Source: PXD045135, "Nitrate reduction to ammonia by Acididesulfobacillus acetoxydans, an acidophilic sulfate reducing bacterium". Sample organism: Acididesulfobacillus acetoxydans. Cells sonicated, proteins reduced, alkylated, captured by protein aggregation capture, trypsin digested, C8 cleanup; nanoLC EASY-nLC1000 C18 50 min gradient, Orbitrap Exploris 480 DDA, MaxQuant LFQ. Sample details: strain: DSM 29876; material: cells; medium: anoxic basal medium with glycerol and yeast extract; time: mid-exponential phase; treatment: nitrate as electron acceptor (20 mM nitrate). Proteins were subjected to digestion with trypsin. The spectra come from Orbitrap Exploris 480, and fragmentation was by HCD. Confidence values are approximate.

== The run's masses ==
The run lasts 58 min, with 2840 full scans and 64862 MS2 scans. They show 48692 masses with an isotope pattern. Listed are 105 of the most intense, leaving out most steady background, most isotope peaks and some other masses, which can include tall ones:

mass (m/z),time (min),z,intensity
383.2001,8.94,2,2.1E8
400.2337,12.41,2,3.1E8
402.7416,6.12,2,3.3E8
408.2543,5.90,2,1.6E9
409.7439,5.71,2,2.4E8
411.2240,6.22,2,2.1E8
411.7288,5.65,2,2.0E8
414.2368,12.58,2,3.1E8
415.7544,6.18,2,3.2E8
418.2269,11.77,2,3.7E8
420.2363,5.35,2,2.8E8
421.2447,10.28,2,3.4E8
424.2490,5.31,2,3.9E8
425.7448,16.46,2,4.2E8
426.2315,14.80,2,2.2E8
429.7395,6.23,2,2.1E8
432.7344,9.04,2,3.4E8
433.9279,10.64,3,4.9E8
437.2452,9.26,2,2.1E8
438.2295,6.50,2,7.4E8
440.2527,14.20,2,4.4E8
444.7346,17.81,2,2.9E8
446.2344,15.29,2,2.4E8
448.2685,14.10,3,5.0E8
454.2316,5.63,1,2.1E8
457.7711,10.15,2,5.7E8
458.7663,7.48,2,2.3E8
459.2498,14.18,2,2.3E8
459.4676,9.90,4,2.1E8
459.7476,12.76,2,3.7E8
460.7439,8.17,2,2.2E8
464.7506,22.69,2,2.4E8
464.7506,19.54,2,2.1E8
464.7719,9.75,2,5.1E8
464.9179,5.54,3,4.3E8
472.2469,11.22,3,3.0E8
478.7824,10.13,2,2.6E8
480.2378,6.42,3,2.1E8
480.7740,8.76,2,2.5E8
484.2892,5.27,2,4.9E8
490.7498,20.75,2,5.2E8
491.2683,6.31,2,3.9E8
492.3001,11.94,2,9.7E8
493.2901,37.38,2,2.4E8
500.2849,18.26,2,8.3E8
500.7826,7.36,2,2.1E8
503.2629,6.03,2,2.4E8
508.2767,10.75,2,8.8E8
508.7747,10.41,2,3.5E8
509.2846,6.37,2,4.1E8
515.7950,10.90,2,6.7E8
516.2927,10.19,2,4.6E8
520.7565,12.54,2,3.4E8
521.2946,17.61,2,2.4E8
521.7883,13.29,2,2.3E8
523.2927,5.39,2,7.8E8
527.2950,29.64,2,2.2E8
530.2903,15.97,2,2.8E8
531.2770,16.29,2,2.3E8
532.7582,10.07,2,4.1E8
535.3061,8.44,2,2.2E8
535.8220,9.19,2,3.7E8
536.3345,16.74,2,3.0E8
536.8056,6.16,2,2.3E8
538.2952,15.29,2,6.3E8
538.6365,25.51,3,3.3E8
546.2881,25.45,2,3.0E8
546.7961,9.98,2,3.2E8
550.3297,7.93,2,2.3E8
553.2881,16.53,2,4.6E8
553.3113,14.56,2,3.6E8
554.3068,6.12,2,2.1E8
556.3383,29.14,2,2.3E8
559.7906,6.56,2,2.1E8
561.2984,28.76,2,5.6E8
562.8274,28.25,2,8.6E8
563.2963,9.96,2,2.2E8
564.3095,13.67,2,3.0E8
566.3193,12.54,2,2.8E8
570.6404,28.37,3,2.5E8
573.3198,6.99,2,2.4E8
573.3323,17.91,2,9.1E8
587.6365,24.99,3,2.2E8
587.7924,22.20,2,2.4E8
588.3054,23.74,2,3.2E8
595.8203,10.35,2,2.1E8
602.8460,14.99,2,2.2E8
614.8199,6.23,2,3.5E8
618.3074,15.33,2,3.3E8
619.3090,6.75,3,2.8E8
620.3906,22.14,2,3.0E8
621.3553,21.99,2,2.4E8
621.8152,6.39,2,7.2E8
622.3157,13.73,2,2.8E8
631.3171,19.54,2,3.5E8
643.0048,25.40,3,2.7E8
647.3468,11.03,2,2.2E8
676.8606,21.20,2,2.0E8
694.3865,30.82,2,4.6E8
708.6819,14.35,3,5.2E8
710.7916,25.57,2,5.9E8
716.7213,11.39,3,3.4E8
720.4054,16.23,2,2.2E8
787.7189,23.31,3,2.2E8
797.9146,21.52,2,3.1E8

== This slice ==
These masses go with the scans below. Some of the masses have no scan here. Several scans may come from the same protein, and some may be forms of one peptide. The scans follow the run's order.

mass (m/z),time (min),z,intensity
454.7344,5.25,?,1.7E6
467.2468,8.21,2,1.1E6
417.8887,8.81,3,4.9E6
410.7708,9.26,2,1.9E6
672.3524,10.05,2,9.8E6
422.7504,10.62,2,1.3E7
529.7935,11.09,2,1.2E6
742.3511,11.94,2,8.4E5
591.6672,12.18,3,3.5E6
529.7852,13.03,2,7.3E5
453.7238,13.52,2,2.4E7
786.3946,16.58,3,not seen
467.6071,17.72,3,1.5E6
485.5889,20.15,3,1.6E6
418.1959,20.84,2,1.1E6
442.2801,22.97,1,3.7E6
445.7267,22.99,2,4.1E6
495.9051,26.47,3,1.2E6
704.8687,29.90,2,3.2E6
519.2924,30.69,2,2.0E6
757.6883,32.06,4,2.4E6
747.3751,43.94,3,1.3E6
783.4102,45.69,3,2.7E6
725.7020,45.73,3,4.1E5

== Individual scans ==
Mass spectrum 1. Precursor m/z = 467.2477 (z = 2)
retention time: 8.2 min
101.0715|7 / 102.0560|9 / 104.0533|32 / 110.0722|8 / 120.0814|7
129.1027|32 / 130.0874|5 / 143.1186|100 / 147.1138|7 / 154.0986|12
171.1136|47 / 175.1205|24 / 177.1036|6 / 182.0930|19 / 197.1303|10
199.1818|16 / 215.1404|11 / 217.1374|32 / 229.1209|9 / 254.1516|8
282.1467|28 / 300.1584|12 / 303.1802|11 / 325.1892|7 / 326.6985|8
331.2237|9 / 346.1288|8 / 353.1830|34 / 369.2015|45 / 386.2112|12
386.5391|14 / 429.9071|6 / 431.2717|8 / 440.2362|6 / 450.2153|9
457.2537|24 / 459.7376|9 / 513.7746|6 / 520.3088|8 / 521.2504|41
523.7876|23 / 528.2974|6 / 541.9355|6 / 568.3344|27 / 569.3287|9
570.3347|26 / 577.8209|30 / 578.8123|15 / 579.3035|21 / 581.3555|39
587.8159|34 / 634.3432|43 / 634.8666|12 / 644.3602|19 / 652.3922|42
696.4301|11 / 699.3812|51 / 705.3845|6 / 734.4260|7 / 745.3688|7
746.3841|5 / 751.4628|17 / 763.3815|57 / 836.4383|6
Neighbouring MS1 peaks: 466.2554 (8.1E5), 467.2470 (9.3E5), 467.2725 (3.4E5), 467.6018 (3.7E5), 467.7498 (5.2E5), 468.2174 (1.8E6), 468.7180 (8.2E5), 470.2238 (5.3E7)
Candidates:
1. AVEIAM(+15.99)QR (almost certain, 99%)
Annotated peaks: 143.12 is a2; 763.38 is y6; 699.38 is y6-CH4SO; 171.11 is b2; 634.34 is y5; 521.25 is y4; 104.05 is imm(M); 282.15 is b3-H2O; 175.12 is y1; 457.25 is y4-CH4SO; 300.16 is b3; 303.18 is y2; 450.22 is y3; 102.06 is imm(E); 101.07 is imm(Q); 745.37 is y6-H2O

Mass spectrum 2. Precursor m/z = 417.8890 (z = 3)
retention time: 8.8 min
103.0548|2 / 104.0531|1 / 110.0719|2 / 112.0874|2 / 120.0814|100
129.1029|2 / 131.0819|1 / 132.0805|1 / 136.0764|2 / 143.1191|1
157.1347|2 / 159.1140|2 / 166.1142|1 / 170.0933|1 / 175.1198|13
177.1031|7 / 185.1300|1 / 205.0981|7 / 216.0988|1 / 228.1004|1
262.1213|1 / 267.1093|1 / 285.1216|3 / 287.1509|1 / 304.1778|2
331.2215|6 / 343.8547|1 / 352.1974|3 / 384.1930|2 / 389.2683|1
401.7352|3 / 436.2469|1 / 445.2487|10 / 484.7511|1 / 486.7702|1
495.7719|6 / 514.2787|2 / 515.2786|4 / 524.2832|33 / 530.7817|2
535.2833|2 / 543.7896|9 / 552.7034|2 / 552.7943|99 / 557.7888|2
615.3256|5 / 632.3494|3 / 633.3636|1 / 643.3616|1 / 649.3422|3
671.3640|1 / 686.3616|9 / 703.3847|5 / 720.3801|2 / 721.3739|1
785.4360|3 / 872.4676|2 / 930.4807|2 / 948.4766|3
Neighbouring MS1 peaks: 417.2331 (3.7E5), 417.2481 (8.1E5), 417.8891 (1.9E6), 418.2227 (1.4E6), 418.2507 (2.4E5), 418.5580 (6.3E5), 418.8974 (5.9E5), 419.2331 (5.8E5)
Candidates:
1. FGGTSVATAERR (almost certain, 99%)
Annotated peaks: 120.08 is imm(F); 552.79 is y11(2+); 524.28 is y10(2+); 175.12 is y1; 445.25 is y8(2+); 543.79 is y11-H2O(2+); 686.36 is y6-NH3; 205.10 is b2; 177.10 is a2; 495.77 is y9(2+); 331.22 is y2; 703.38 is y6; 615.33 is y5-NH3; 515.28 is y10-H2O(2+); 352.20 is y6(2+); 401.74 is y7(2+); 785.44 is y7-NH3; 632.35 is y5; 872.47 is y8-NH3; 112.09 is imm(R-NH3); 514.28 is y4-NH3; 486.77 is y9-H2O(2+); 262.12 is b3; 216.10 is GGT internal; 436.25 is y8-H2O(2+); 166.11 is y2(2+)

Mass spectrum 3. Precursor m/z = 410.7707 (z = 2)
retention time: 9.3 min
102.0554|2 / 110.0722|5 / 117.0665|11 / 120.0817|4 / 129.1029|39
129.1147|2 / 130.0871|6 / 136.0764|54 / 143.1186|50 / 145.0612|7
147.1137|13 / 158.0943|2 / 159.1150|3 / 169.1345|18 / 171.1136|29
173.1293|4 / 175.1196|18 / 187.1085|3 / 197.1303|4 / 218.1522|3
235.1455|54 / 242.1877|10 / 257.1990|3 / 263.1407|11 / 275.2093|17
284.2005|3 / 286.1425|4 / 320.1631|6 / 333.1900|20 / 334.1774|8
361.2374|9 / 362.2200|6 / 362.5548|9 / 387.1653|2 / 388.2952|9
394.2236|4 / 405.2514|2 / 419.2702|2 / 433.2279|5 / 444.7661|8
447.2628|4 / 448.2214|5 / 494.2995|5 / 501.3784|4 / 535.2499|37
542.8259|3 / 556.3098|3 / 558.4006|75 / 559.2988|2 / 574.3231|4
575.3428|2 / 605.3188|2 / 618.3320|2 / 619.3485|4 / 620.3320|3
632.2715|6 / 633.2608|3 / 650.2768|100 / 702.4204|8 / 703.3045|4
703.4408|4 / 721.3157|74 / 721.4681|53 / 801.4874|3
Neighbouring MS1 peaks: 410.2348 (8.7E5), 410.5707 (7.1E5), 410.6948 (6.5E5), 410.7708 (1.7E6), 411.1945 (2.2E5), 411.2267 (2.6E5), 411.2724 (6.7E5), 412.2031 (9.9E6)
Candidates:
1. VYGIIKK (almost certain, 99%)
Annotated peaks: 558.40 is y5; 136.08 is imm(Y); 235.15 is a2; 721.47 is y6; 129.10 is y1-H2O; 275.21 is y2; 147.11 is y1; 263.14 is b2; 388.30 is y3; 361.24 is y6(2+); 334.18 is YGI internal; 130.09 is y1-NH3; 320.16 is b3; 447.26 is YGII internal; 501.38 is y4; 257.20 is y2-H2O; 284.20 is GII internal

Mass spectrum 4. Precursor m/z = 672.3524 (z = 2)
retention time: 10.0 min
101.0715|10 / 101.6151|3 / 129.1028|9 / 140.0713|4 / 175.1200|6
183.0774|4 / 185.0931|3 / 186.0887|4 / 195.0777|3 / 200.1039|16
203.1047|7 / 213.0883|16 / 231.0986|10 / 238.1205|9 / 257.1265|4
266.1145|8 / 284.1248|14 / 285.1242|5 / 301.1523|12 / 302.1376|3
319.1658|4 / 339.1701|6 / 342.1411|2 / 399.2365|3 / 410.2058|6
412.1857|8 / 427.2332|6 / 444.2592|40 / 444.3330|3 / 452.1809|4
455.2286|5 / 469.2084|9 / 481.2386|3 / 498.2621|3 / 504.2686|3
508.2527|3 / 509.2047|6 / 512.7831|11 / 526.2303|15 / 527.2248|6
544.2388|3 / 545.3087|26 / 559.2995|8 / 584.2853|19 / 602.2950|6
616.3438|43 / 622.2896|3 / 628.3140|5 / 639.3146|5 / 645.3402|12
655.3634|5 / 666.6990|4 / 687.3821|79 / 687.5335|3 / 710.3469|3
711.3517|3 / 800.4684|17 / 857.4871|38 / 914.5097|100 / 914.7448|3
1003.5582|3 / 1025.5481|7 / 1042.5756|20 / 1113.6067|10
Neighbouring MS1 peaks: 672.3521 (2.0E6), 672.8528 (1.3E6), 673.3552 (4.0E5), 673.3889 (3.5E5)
Candidates:
1. ETAQGGLAATPTAR (almost certain, 99%)
Annotated peaks: 914.51 is y10; 687.38 is y7; 616.34 is y6; 444.26 is y4; 857.49 is y9; 545.31 is y5; 1042.58 is y11; 800.47 is y8; 200.10 is AQ internal; 213.09 is b2-H2O; 526.23 is b6-H2O; 284.12 is b3-H2O; 301.15 is TAQ internal; 512.78 is y11-H2O(2+); 231.10 is b2; 101.07 is imm(Q); 1113.61 is y12; 469.21 is b5-H2O; 412.19 is b4-H2O; 1025.55 is y11-NH3; 203.10 is a2; 175.12 is y1; 427.23 is y4-NH3; 639.31 is b7-H2O; 186.09 is QG internal; 257.13 is AQG internal; 302.14 is b3; 710.35 is b8-H2O; 544.24 is b6

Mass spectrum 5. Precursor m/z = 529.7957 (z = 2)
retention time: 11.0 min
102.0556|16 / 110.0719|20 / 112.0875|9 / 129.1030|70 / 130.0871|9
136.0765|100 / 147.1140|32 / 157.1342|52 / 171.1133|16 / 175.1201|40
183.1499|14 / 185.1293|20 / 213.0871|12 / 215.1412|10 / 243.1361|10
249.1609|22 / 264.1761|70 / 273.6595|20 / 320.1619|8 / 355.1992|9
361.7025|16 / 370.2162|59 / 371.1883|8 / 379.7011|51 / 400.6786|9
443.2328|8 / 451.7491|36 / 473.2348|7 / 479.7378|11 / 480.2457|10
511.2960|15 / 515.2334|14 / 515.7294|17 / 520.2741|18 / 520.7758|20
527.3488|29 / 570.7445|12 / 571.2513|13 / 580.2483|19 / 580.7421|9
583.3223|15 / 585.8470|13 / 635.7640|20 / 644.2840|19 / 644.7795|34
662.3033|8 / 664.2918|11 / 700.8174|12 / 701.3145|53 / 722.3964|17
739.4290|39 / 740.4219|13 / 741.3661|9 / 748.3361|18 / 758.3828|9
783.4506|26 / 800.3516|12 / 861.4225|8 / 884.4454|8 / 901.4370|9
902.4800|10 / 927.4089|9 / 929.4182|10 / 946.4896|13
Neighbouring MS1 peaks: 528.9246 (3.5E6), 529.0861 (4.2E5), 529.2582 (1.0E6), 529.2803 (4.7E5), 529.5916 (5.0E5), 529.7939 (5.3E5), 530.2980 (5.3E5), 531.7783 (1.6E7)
Candidates:
1. GVYPDVPRR (highly likely, 85%)
2. anything else (less likely, 15%)
Annotated peaks: 136.08 is imm(Y); 264.18 is y4(2+); 129.10 is a2; 370.22 is y6(2+); 175.12 is y1; 739.43 is y6; 451.75 is y7(2+); 527.35 is y4; 722.40 is y6-NH3; 361.70 is y6-NH3(2+); 902.48 is y7; 112.09 is imm(R-NH3); 320.16 is b3; 443.23 is y7-NH3(2+)

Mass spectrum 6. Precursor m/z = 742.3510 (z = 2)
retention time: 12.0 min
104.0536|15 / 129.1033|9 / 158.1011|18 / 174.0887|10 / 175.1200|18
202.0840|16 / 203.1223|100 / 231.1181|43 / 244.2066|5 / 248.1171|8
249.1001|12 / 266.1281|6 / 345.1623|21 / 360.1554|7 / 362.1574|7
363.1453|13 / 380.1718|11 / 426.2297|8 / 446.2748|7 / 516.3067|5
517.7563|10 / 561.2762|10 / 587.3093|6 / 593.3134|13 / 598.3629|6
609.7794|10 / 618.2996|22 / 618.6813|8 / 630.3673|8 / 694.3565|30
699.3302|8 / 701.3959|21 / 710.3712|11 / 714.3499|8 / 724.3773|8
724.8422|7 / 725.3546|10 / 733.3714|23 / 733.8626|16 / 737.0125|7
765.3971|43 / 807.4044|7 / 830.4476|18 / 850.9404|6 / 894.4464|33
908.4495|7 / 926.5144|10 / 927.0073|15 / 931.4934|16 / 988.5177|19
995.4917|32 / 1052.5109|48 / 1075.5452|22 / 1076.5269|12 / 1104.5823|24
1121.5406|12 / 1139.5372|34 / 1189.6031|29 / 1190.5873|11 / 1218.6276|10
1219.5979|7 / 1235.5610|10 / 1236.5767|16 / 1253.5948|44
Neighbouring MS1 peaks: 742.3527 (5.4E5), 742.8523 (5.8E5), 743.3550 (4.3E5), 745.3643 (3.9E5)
Candidates:
1. MVNSGTEATM(+15.99)SALR (almost certain, 99%)
Annotated peaks: 203.12 is a2; 1052.51 is y10; 1253.59 is y12; 765.40 is y7; 231.12 is b2; 1139.54 is y11; 894.45 is y8; 995.49 is y9; 694.36 is y6; 1075.55 is y11-CH4SO; 618.30 is y12-H2O(2+); 701.40 is y7-CH4SO; 345.16 is b3; 988.52 is y10-CH4SO; 175.12 is y1; 830.45 is y8-CH4SO; 202.08 is NS internal; 931.49 is y9-CH4SO; 104.05 is imm(M); 593.31 is y5; 1121.54 is y11-H2O; 517.76 is y10-H2O(2+); 174.09 is NS-CO internal; 561.28 is y11-H2O(2+); 446.27 is y4; 360.16 is NSGT internal
Probable co-eluting peptide: QHNPVTGSGGMLTGK [z=2] - 266.13 is b2; 380.17 is b3; 807.40 is y9; 1104.58 is y12; 1218.63 is y13

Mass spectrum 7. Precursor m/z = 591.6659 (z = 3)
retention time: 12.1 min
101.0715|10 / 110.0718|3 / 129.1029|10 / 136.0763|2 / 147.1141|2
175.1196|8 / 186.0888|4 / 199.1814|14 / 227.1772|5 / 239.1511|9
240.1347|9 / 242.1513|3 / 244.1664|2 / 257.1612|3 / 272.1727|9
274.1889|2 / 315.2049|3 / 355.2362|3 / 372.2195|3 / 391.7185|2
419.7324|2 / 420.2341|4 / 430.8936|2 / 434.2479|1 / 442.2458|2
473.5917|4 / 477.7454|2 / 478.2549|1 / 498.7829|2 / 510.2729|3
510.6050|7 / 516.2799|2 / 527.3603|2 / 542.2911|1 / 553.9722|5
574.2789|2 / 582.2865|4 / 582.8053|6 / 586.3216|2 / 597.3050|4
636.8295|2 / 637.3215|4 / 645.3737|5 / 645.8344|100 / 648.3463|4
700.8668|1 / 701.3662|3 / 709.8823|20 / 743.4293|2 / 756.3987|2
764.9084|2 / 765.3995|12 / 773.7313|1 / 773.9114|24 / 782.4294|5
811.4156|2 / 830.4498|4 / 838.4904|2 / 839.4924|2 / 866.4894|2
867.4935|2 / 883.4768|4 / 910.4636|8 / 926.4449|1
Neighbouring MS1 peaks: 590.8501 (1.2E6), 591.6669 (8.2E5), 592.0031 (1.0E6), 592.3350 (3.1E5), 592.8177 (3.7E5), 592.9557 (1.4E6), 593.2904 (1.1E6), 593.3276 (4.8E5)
Candidates:
1. LLQKPGTYEGLNAGRR (highly likely, 90%)
Annotated peaks: 645.83 is y12(2+); 773.91 is y14(2+); 709.88 is y13(2+); 199.18 is a2; 765.40 is y14-NH3(2+); 101.07 is imm(Q); 175.12 is y1; 227.18 is b2; 553.97 is y15(3+); 186.09 is NA internal; 637.32 is y12-NH3(2+); 473.59 is y13(3+); 830.45 is y15(2+); 597.31 is y11(2+); 242.15 is LQ internal; 372.22 is y7(2+); 701.37 is y13-NH3(2+); 355.24 is b3; 257.16 is QK internal; 764.91 is y14-H2O(2+); 636.83 is y12-H2O(2+); 743.43 is y7; 516.28 is y14(3+); 136.08 is imm(Y)

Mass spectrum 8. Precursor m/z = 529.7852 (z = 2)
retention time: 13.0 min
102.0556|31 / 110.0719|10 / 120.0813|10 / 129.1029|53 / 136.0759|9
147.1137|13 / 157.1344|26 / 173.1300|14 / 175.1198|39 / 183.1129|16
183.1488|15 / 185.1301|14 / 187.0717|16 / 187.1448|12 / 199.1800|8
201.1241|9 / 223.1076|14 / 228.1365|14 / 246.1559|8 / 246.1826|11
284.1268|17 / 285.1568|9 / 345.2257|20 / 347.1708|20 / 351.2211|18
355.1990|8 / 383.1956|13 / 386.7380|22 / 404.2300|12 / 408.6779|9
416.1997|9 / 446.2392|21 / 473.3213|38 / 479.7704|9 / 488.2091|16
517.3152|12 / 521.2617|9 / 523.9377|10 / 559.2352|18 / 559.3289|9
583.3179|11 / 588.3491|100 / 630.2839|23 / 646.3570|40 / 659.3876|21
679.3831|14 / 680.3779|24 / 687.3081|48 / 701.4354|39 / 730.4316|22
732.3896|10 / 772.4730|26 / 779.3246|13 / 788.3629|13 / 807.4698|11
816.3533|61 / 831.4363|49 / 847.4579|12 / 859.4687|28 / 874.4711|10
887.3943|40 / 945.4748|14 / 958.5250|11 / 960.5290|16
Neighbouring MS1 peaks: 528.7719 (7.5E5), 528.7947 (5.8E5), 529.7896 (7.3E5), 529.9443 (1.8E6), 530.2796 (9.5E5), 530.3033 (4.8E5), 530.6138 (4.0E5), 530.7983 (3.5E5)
Candidates:
1. LNGQSLVGDR (almost certain, 99%)
Annotated peaks: 831.44 is y8; 646.36 is y6; 175.12 is y1; 446.24 is y4; 347.17 is y3; 228.14 is b2; 945.47 is y9; 559.33 is y5; 285.16 is b3
Probable co-eluting peptide: TRDDAAGEALDKVAR [z=3] - 246.16 is y2; 345.23 is y3; 473.32 is y4; 588.35 is y5; 687.31 is b7; 701.44 is y6; 772.47 is y7; 816.35 is b8; 887.39 is b9

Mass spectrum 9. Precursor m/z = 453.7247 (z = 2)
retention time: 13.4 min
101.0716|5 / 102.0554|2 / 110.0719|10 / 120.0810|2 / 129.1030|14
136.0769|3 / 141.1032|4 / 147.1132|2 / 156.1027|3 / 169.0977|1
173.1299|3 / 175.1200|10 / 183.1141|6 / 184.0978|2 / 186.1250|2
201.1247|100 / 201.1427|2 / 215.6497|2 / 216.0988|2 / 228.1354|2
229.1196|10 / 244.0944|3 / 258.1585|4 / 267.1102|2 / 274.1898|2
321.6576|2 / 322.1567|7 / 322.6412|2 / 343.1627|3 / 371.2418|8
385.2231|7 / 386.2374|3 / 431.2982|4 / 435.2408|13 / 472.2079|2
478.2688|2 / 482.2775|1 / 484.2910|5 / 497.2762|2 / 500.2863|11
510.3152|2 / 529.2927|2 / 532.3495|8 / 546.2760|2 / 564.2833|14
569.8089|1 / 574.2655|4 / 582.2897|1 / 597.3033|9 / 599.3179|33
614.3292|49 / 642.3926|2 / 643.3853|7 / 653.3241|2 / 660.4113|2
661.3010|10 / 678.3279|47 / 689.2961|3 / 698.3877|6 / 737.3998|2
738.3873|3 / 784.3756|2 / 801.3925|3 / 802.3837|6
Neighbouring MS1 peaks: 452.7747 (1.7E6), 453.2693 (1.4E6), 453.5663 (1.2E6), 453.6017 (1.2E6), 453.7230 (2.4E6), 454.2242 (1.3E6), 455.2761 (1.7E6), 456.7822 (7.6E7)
Candidates:
1. DLNELM(+15.99)R (almost certain, 99%)
Annotated peaks: 201.12 is a2; 614.33 is y5-CH4SO; 678.33 is y5; 564.28 is y4; 435.24 is y3; 500.29 is y4-CH4SO; 175.12 is y1; 661.30 is y5-NH3; 229.12 is b2; 371.24 is y3-CH4SO; 322.16 is y2; 258.16 is y2-CH4SO; 343.16 is b3; 244.09 is NE internal; 102.06 is imm(E); 546.28 is y4-H2O; 216.10 is NE-CO internal; 228.14 is LN internal; 472.21 is b4
Probable co-eluting peptide: RIDVDVQTGKVK [z=3] - 147.11 is y1; 385.22 is b3; 431.30 is y4; 484.29 is b4; 532.35 is y5; 599.32 is b5; 660.41 is y6; 698.39 is b6

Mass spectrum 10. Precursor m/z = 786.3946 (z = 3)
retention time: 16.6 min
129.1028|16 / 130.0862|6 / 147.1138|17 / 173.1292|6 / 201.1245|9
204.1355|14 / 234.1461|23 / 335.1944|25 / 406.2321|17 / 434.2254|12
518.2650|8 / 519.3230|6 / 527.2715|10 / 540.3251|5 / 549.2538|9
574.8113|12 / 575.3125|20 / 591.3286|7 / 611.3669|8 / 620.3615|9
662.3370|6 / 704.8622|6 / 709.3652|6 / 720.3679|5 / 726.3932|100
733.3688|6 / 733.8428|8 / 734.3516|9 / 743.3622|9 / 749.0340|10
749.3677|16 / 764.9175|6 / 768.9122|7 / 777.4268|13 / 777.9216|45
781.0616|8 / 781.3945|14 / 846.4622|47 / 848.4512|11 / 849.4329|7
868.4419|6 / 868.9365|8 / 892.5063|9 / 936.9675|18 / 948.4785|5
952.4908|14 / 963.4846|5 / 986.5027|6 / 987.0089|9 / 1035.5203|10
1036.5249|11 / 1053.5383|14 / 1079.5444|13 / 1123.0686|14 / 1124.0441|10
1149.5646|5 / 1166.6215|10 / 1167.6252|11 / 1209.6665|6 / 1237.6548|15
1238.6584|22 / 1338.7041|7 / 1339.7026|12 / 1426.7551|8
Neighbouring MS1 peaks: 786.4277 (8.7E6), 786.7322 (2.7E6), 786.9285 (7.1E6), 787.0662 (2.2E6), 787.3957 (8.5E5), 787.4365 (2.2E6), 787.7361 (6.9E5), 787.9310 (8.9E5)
Candidates: none found
A peptide near this m/z would explain some peaks: RGNIVADPETLATSK [z=2] - 147.11 is y1; 234.15 is y2; 335.19 is y3; 406.23 is y4; 540.33 is b5; 611.37 is b6; 620.36 is y6; 726.39 is b7; 846.46 is y8; 952.49 is b9; 1053.54 is b10; 1166.62 is b11; 1237.65 is b12; 1338.70 is b13

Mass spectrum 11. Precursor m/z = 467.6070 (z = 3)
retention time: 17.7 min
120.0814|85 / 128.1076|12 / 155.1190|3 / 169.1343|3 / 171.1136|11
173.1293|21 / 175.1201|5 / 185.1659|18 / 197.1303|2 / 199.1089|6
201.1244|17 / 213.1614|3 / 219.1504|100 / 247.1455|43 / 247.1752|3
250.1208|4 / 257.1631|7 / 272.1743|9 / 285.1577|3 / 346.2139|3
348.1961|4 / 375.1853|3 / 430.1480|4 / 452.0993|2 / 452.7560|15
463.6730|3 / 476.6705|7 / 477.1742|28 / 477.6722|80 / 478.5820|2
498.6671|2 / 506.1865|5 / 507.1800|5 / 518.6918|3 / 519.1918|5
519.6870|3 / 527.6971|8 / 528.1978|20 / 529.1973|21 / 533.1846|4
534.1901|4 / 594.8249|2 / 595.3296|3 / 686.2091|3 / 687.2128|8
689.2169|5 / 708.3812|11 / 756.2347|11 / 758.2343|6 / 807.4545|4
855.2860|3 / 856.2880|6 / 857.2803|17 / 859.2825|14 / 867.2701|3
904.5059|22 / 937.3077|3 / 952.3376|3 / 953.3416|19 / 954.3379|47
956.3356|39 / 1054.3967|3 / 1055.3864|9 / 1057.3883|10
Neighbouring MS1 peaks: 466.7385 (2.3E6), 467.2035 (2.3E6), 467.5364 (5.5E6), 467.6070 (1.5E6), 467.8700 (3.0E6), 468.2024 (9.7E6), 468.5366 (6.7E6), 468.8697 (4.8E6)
Candidates:
1. VIGGGLPVGAYGGKR (highly likely, 90%)
Annotated peaks: 904.51 is y9; 185.17 is a2; 452.76 is y9(2+); 708.38 is y7; 175.12 is y1; 807.45 is y8; 213.16 is b2

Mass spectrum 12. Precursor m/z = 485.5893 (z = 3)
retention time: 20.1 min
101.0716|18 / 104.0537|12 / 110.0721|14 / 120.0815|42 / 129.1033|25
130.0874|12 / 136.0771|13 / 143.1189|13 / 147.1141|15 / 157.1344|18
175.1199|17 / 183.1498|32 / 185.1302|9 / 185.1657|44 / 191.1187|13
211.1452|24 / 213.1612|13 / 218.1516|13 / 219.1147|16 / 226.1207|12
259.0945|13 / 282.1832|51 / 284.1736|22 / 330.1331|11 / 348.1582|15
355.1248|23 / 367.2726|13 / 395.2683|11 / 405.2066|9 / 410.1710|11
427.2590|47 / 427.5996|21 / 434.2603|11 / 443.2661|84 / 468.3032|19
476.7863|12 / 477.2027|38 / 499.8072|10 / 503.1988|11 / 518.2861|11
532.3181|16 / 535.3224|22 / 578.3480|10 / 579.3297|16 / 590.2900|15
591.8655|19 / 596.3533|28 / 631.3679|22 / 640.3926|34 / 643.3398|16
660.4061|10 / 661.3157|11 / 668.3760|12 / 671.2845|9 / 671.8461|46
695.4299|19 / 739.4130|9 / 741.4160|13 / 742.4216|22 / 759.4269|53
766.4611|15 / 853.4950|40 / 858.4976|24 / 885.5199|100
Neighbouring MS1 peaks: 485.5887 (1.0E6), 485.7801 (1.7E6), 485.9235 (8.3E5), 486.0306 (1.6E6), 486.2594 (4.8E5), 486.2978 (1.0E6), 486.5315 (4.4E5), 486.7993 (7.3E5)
Candidates:
1. QENMVSAVQALHK (almost certain, 99%)
Annotated peaks: 853.50 is y8; 596.35 is y5; 129.10 is y1-H2O; 355.12 is b3-NH3; 284.17 is y2; 695.43 is y6; 101.07 is a1; 579.33 is y5-NH3; 766.46 is y7; 147.11 is y1; 110.07 is imm(H); 476.79 is y9(2+); 130.09 is y1-NH3; 104.05 is imm(M); 503.20 is b4; 671.28 is b6-H2O
Probable co-eluting peptide: FAEEIAPLAIPQKKGEAK [z=4] - 218.15 is y2; 219.11 is b2; 348.16 is b3; 477.20 is b4; 590.29 is b5; 660.41 is y6; 885.52 is y8

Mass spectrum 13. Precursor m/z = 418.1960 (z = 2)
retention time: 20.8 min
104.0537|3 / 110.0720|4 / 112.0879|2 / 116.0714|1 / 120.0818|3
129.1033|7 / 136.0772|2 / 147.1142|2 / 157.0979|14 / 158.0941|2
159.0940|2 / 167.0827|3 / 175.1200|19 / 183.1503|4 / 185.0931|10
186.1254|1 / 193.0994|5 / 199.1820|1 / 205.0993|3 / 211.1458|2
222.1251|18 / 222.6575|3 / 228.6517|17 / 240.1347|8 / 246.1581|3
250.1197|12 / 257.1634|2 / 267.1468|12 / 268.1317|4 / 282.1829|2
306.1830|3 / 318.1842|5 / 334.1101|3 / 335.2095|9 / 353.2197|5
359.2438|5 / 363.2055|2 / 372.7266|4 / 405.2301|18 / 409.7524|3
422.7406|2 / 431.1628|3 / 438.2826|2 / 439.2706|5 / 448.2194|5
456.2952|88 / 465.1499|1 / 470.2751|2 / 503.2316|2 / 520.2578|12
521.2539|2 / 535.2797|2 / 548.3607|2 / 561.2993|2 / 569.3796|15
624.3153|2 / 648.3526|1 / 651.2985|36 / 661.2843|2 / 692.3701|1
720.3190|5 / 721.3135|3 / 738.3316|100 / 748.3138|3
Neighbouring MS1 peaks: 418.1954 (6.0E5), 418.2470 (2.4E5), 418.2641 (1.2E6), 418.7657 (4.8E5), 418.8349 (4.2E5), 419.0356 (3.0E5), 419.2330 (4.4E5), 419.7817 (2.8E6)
Candidates:
1. PSMDMVR (almost certain, 99%)
Annotated peaks: 738.33 is y6; 651.30 is y5; 175.12 is y1; 405.23 is y3; 157.10 is a2; 520.26 is y4; 185.09 is b2; 720.32 is y6-H2O; 167.08 is b2-H2O; 334.11 is SMD internal; 104.05 is imm(M); 431.16 is b4; 503.23 is y4-NH3; 257.16 is y2-NH3; 158.09 is y1-NH3; 112.09 is imm(R-NH3); 465.15 is SMDM internal

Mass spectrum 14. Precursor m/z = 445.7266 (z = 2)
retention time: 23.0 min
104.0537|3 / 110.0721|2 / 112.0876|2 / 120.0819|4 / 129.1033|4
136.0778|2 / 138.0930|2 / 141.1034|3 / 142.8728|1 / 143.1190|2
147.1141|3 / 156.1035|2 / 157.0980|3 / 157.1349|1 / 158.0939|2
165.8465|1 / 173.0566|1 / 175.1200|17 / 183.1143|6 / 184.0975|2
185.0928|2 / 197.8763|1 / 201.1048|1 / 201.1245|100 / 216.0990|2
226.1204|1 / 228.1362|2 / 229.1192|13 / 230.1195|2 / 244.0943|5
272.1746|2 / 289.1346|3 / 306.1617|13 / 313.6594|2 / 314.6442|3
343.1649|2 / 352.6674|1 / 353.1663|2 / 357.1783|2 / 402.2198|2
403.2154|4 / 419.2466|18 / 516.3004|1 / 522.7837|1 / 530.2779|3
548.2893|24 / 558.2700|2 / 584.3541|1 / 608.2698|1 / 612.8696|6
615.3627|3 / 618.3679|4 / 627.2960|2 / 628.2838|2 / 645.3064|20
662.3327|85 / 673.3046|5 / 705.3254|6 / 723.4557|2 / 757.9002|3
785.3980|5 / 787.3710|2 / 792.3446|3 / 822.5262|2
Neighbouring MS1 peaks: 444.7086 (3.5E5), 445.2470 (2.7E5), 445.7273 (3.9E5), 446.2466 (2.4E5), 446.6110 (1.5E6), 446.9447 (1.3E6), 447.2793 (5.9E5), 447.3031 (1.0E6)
Relative to scan 9, this peptide measures about 16.00 Da lighter. Shared peaks include that scan's b2, b3 and y1. Moved by the same mass: that scan's y2 to 306.16, y3 to 419.25, y4 to 548.29, y5 to 662.33.
Candidates:
1. DLNELMR (almost certain, 99%)
Annotated peaks: 201.12 is a2; 662.33 is y5; 548.29 is y4; 645.31 is y5-NH3; 419.25 is y3; 175.12 is y1; 306.16 is y2; 229.12 is b2; 244.09 is NE internal; 104.05 is imm(M); 530.28 is y4-H2O; 289.13 is y2-NH3; 343.16 is b3; 216.10 is NE-CO internal; 402.22 is y3-NH3; 357.18 is LNE internal; 228.14 is LN internal; 158.09 is y1-NH3; 112.09 is imm(R-NH3)
Probable co-eluting peptide: IGTRVPVVLPMR [z=3] - 403.22 is y3; 516.30 is y4; 723.46 is b7; 822.53 is b8

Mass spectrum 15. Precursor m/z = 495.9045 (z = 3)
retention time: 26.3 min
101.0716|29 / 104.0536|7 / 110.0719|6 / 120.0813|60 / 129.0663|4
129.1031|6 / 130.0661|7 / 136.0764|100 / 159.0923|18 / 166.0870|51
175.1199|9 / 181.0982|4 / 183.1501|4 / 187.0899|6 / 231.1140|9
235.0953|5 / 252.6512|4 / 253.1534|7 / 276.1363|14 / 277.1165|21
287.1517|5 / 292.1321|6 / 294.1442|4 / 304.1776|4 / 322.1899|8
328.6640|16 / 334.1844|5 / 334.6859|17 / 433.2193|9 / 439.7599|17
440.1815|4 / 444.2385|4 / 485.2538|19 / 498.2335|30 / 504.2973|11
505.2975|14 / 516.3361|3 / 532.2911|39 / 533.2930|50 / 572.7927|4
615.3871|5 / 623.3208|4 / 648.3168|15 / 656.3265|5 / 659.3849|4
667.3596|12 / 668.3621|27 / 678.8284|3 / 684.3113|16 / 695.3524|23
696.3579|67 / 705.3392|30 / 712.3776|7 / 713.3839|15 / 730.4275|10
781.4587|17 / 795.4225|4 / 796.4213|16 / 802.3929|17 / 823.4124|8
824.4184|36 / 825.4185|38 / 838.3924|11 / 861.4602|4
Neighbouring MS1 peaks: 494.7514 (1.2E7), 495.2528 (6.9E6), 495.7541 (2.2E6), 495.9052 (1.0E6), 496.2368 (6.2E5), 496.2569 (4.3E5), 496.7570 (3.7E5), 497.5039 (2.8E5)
Candidates:
1. EE(-18.01)TRWPGYYFR (about even, 50%)
2. EET(-18.01)RWPGYYFR (less likely, 25%)
3. E(-18.01)ETRWPGYYFR (less likely, 10%)
Too few site-determining ions to place the modification firmly.
Annotated peaks for the first candidate: 136.08 is imm(Y); 120.08 is imm(F); 498.23 is b4; 705.34 is y5; 485.25 is y3; 159.09 is imm(W); 802.39 is y6; 684.31 is b5; 648.32 is y4; 838.39 is b7; 175.12 is y1; 322.19 is y2; 623.32 is y9(2+); 304.18 is y2-H2O; 572.79 is y8(2+); 444.24 is TRW internal; 678.83 is y10(2+)

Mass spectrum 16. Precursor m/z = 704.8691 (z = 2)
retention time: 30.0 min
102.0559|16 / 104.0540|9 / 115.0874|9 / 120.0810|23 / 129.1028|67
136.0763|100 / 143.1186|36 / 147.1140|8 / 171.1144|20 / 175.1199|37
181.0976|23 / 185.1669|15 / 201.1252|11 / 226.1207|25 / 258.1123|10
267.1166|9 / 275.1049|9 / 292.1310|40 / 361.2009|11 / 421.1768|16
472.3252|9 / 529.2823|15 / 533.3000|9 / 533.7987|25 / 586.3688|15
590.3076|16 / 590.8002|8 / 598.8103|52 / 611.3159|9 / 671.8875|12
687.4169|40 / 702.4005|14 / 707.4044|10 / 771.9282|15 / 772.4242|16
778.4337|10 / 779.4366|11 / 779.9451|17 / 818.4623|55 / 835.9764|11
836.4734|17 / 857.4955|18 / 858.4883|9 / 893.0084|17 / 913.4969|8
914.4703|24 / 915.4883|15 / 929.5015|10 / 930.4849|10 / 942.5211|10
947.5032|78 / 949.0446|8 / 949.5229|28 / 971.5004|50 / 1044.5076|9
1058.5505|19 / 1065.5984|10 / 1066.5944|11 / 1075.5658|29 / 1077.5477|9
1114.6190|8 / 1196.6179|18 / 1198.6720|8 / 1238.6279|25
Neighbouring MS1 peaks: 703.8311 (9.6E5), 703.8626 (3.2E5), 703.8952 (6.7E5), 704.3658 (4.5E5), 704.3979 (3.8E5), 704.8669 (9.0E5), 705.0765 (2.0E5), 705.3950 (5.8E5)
Candidates:
1. AVYQEMTNALLR (almost certain, 99%)
Annotated peaks: 136.08 is imm(Y); 947.50 is y8; 818.46 is y7; 687.42 is y6; 175.12 is y1; 143.12 is a2; 1075.57 is y9; 1238.63 is y10; 171.11 is b2; 1058.55 is y9-NH3; 421.18 is YQE internal; 102.06 is imm(E); 529.28 is y9-H2O(2+); 586.37 is y5; 929.50 is y8-H2O; 930.48 is y8-NH3; 472.33 is y4; 104.05 is imm(M)

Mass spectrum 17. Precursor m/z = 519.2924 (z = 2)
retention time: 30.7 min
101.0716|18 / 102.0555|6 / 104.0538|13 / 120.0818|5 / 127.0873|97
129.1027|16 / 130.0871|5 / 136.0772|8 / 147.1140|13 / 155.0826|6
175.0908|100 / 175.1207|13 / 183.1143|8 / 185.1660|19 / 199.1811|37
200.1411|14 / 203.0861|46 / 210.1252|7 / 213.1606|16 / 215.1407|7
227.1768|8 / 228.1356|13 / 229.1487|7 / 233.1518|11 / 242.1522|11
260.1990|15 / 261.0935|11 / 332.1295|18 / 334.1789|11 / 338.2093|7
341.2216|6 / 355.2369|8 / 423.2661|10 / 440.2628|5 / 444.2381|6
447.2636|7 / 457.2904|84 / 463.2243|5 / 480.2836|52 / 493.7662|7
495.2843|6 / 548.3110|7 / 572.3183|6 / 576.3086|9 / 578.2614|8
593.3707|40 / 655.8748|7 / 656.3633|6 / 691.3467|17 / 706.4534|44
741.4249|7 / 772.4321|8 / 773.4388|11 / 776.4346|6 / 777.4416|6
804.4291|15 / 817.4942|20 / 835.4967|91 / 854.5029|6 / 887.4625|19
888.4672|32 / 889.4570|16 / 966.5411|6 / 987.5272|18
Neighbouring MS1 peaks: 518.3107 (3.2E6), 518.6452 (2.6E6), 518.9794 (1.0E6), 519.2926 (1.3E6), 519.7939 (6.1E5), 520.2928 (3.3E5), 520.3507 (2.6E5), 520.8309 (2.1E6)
Candidates:
1. AMELIGYLK (almost certain, 99%)
Annotated peaks: 175.09 is a2; 835.50 is y7; 480.28 is y4; 203.09 is b2; 706.45 is y6; 593.37 is y5; 817.49 is y7-H2O; 332.13 is b3; 129.10 is y1-H2O; 260.20 is y2; 147.11 is y1; 104.05 is imm(M); 334.18 is IGY internal; 261.09 is ME internal; 423.27 is y3; 136.08 is imm(Y); 447.26 is LIGY internal; 966.54 is y8; 102.06 is imm(E); 130.09 is y1-NH3
Probable co-eluting peptide: LLQVLVDSLDPGKR [z=3] - 175.12 is y1; 227.18 is b2; 355.24 is b3; 457.29 is y4; 572.32 is y5; 772.43 is y7; 887.46 is y8

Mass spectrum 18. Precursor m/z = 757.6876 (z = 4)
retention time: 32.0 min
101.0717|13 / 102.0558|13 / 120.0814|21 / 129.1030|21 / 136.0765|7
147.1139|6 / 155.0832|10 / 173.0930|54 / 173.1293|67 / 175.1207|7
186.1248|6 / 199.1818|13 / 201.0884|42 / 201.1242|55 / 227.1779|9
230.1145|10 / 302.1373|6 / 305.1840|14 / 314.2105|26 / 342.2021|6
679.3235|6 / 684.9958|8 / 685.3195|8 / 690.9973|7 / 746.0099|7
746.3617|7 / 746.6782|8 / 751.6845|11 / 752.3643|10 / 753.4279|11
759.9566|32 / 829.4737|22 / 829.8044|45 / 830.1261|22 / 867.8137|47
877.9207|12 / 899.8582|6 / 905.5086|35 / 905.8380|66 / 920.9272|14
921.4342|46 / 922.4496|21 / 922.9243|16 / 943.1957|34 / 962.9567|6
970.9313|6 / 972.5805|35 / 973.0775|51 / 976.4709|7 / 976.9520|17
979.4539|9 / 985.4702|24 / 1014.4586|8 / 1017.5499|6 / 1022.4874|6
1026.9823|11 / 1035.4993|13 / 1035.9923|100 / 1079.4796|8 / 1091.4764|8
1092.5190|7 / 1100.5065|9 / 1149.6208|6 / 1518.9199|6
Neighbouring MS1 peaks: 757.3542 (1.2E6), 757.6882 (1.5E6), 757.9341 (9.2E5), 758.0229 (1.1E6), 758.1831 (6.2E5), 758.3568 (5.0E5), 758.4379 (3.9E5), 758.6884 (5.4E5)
Candidates:
1. TVILDGGDQGKPQTVPAGPARPLEVLLTGK (highly likely, 90%)
Annotated peaks: 173.13 is a2; 905.84 is y27(3+) 13C; 201.12 is b2; 973.08 is y19(2+) 13C; 867.81 is y26(3+); 829.80 is y25(3+) 13C; 905.51 is y27(3+); 972.58 is y19(2+); 943.20 is y28(3+); 759.96 is y15(2+); 314.21 is b3; 829.47 is y25(3+); 129.10 is y1-H2O; 305.18 is y3; 102.06 is imm(E); 101.07 is imm(Q); 753.43 is precursor-NH3(4+); 1518.92 is y15; 147.11 is y1; 186.12 is y2-H2O

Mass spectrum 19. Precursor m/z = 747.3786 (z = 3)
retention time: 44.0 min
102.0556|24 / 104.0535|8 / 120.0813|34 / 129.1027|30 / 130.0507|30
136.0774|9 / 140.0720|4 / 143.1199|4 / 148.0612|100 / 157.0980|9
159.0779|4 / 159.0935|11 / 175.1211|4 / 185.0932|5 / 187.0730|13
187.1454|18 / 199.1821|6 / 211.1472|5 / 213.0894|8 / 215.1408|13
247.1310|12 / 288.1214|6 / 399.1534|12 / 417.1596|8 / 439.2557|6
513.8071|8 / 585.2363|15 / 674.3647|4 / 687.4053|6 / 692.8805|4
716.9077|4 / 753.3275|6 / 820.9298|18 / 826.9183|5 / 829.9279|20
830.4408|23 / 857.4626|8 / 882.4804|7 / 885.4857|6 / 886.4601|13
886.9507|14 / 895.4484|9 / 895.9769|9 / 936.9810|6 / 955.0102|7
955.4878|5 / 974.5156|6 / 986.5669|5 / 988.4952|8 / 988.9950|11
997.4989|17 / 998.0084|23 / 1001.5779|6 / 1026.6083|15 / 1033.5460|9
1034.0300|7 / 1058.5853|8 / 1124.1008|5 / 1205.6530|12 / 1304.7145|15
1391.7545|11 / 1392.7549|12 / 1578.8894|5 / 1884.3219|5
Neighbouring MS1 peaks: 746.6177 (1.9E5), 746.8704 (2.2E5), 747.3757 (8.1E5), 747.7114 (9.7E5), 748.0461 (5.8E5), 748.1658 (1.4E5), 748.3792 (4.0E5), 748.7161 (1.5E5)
Candidates:
1. ETGEWSVFKRPIIDMFGVE (highly likely, 90%)
Annotated peaks: 148.06 is y1; 120.08 is imm(F); 130.05 is y1-H2O; 129.10 is GV-CO internal; 102.06 is a1; 998.01 is b17(2+) 13C; 829.93 is b14(2+); 820.93 is b14-H2O(2+); 997.50 is b17(2+); 585.24 is b5-H2O; 1304.71 is y11; 886.95 is b15-NH3(2+); 886.46 is b15-H2O(2+); 187.07 is GE internal; 247.13 is y2; 399.15 is b4-H2O; 159.09 is imm(W); 989.00 is b17-NH3(2+); 895.45 is b15(2+); 157.10 is GV internal; 213.09 is b2-H2O; 417.16 is b4; 104.05 is imm(M); 988.50 is b17-H2O(2+); 288.12 is b3; 439.26 is PIID internal; 211.15 is PI internal; 159.08 is TG internal

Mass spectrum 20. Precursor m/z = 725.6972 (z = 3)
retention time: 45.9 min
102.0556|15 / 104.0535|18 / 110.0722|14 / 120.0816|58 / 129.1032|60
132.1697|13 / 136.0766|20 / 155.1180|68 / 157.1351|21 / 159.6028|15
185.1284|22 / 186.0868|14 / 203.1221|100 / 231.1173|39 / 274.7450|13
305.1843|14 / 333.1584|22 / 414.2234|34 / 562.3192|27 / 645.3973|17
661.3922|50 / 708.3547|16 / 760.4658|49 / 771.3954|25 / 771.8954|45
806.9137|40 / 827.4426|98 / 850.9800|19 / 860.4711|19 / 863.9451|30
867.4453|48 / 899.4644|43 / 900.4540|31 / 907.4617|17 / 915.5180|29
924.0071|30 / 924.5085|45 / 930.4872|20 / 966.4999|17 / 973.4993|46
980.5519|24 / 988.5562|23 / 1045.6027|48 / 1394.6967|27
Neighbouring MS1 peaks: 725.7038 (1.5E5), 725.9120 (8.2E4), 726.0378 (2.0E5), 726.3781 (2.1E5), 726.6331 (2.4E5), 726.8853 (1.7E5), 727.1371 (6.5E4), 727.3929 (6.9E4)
Candidates:
1. VMFANAFTDEFEKLVQTGK (highly likely, 90%)
Annotated peaks: 203.12 is a2; 129.10 is y1-H2O; 120.08 is imm(F); 771.90 is y13(2+) 13C; 899.46 is y16(2+); 806.91 is y14(2+); 231.12 is b2; 863.95 is y15(2+); 1394.70 is y12; 771.40 is y13(2+); 333.16 is FAN internal; 104.05 is imm(M); 645.40 is y6; 102.06 is imm(E); 305.18 is y3

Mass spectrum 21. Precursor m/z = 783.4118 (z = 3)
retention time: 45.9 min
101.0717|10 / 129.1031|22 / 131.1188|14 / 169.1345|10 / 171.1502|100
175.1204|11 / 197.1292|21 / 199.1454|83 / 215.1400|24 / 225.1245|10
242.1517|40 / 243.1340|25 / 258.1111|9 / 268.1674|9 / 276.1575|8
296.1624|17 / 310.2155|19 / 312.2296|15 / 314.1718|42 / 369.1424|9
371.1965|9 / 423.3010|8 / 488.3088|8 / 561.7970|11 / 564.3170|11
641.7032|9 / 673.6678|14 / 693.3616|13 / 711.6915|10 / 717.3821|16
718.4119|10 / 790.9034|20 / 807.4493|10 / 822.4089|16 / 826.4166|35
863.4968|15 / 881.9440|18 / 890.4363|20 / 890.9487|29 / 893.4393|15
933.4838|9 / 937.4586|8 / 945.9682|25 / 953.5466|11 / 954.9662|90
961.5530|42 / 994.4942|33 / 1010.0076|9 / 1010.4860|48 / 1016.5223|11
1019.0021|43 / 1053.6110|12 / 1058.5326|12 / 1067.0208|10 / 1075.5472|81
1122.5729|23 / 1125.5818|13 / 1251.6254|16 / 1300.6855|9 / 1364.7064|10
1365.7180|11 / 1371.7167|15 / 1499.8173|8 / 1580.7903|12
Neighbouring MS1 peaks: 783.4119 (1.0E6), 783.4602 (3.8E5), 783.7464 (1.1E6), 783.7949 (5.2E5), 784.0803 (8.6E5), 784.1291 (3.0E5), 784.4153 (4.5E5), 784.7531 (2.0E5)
Candidates:
1. VVLQEQASELEKTAEELFER (almost certain, 99%)
Annotated peaks: 171.15 is a2; 954.97 is y16(2+); 199.15 is b2; 1075.55 is y18(2+); 1010.49 is y17-NH3(2+); 1019.00 is y17(2+); 242.15 is LQ internal; 826.42 is y14(2+); 994.49 is y8; 945.97 is y16-H2O(2+); 1122.57 is y9; 890.44 is y15(2+); 790.90 is y13(2+); 881.94 is y15-NH3(2+); 822.41 is y6; 1251.63 is y10; 893.44 is y7; 312.23 is b3; 693.36 is y5; 1580.79 is y13; 561.80 is y9(2+); 1365.72 is y11 13C; 175.12 is y1; 564.32 is y4; 1364.71 is y11; 1067.02 is y18-NH3(2+); 101.07 is imm(Q); 258.11 is QE internal; 371.20 is LQE internal; 1010.01 is y17-H2O(2+)
Probable co-eluting peptide: ELALPVILKANGLDALNDLVEK [z=3] - 243.13 is b2; 276.16 is y2; 314.17 is b3; 488.31 is y4; 717.38 is y6; 1300.69 is y12; 1371.72 is y13; 1499.82 is y14

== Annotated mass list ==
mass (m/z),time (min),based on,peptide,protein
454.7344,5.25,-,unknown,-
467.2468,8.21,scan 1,AVEIAM(+15.99)QR,Aspartokinase (A0A8S0X0D5)
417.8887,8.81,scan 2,FGGTSVATAERR,Aspartokinase (A0A8S0X0D5)
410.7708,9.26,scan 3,VYGIIKK,DNA topoisomerase (ATP-hydrolyzing) (A0A8S0X065)
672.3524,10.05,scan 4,ETAQGGLAATPTAR,L-serine dehydratase (A0A8S0VY86)
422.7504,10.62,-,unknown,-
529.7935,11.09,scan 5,GVYPDVPRR,Aspartokinase (A0A8S0X0D5)
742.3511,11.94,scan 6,MVNSGTEATM(+15.99)SALR,hemL
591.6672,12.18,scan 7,LLQKPGTYEGLNAGRR,hemL
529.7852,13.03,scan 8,LNGQSLVGDR,L-serine dehydratase (A0A8S0VY86)
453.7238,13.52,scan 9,DLNELM(+15.99)R,Adenylyl-sulfate reductase (A0A8S0XAH9)
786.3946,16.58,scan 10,unknown,-
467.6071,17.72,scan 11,VIGGGLPVGAYGGKR,hemL
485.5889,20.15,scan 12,QENMVSAVQALHK,Aspartokinase (A0A8S0X0D5)
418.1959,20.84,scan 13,PSMDMVR,hemL
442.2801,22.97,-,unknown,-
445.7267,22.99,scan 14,DLNELMR,Adenylyl-sulfate reductase (A0A8S0XAH9)
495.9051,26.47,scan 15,EE(-18.01)TRWPGYYFR (site uncertain),Adenylyl-sulfate reductase (A0A8S0XAH9)
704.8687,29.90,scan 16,AVYQEMTNALLR,"Alkaline-phosphatase-like, core domain protein (A0A8S0WLE2)"
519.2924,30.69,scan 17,AMELIGYLK,Adenylyl-sulfate reductase (A0A8S0XAH9)
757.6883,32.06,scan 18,TVILDGGDQGKPQTVPAGPARPLEVLLTGK,DNA topoisomerase (ATP-hydrolyzing) (A0A8S0X065)
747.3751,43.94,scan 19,ETGEWSVFKRPIIDMFGVE,Adenylyl-sulfate reductase (A0A8S0XAH9)
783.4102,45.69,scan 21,VVLQEQASELEKTAEELFER,L-serine dehydratase (A0A8S0VY86)
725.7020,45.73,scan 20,VMFANAFTDEFEKLVQTGK,"Alkaline-phosphatase-like, core domain protein (A0A8S0WLE2)"

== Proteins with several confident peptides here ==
- Scans 1, 2, 5 and 12: 4 peptides of Aspartokinase (DEACI_0976, A0A8S0X0D5). These scans cover residues 8-19, 61-69, 220-227 and 390-402 of its 408 residues.
- Scans 3 and 18: 2 peptides of DNA topoisomerase (ATP-hydrolyzing) (DEACI_2840, A0A8S0X065). These scans cover residues 463-469 and 484-513 of its 831 residues.
- Scans 4, 8 and 21: 3 peptides of L-serine dehydratase (DEACI_0848, A0A8S0VY86). These scans cover residues 21-40, 79-88 and 267-280 of its 287 residues.
- Scans 6, 7, 11 and 13: 4 peptides of Glutamate-1-semialdehyde 2,1-aminomutase (hemL, A0A8S0Y379). These scans cover residues 108-128, 270-284 and 318-333 of its 430 residues.
- Scans 9, 14, 15, 17 and 19: 4 peptides of Adenylyl-sulfate reductase (DEACI_0465, A0A8S0XAH9). These scans cover residues 533-541, 551-557, 579-589 and 611-629 of its 629 residues.
- Scans 16 and 20: 2 peptides of Alkaline-phosphatase-like, core domain protein (DEACI_0610, A0A8S0WLE2). These scans cover residues 115-133 and 161-172 of its 300 residues.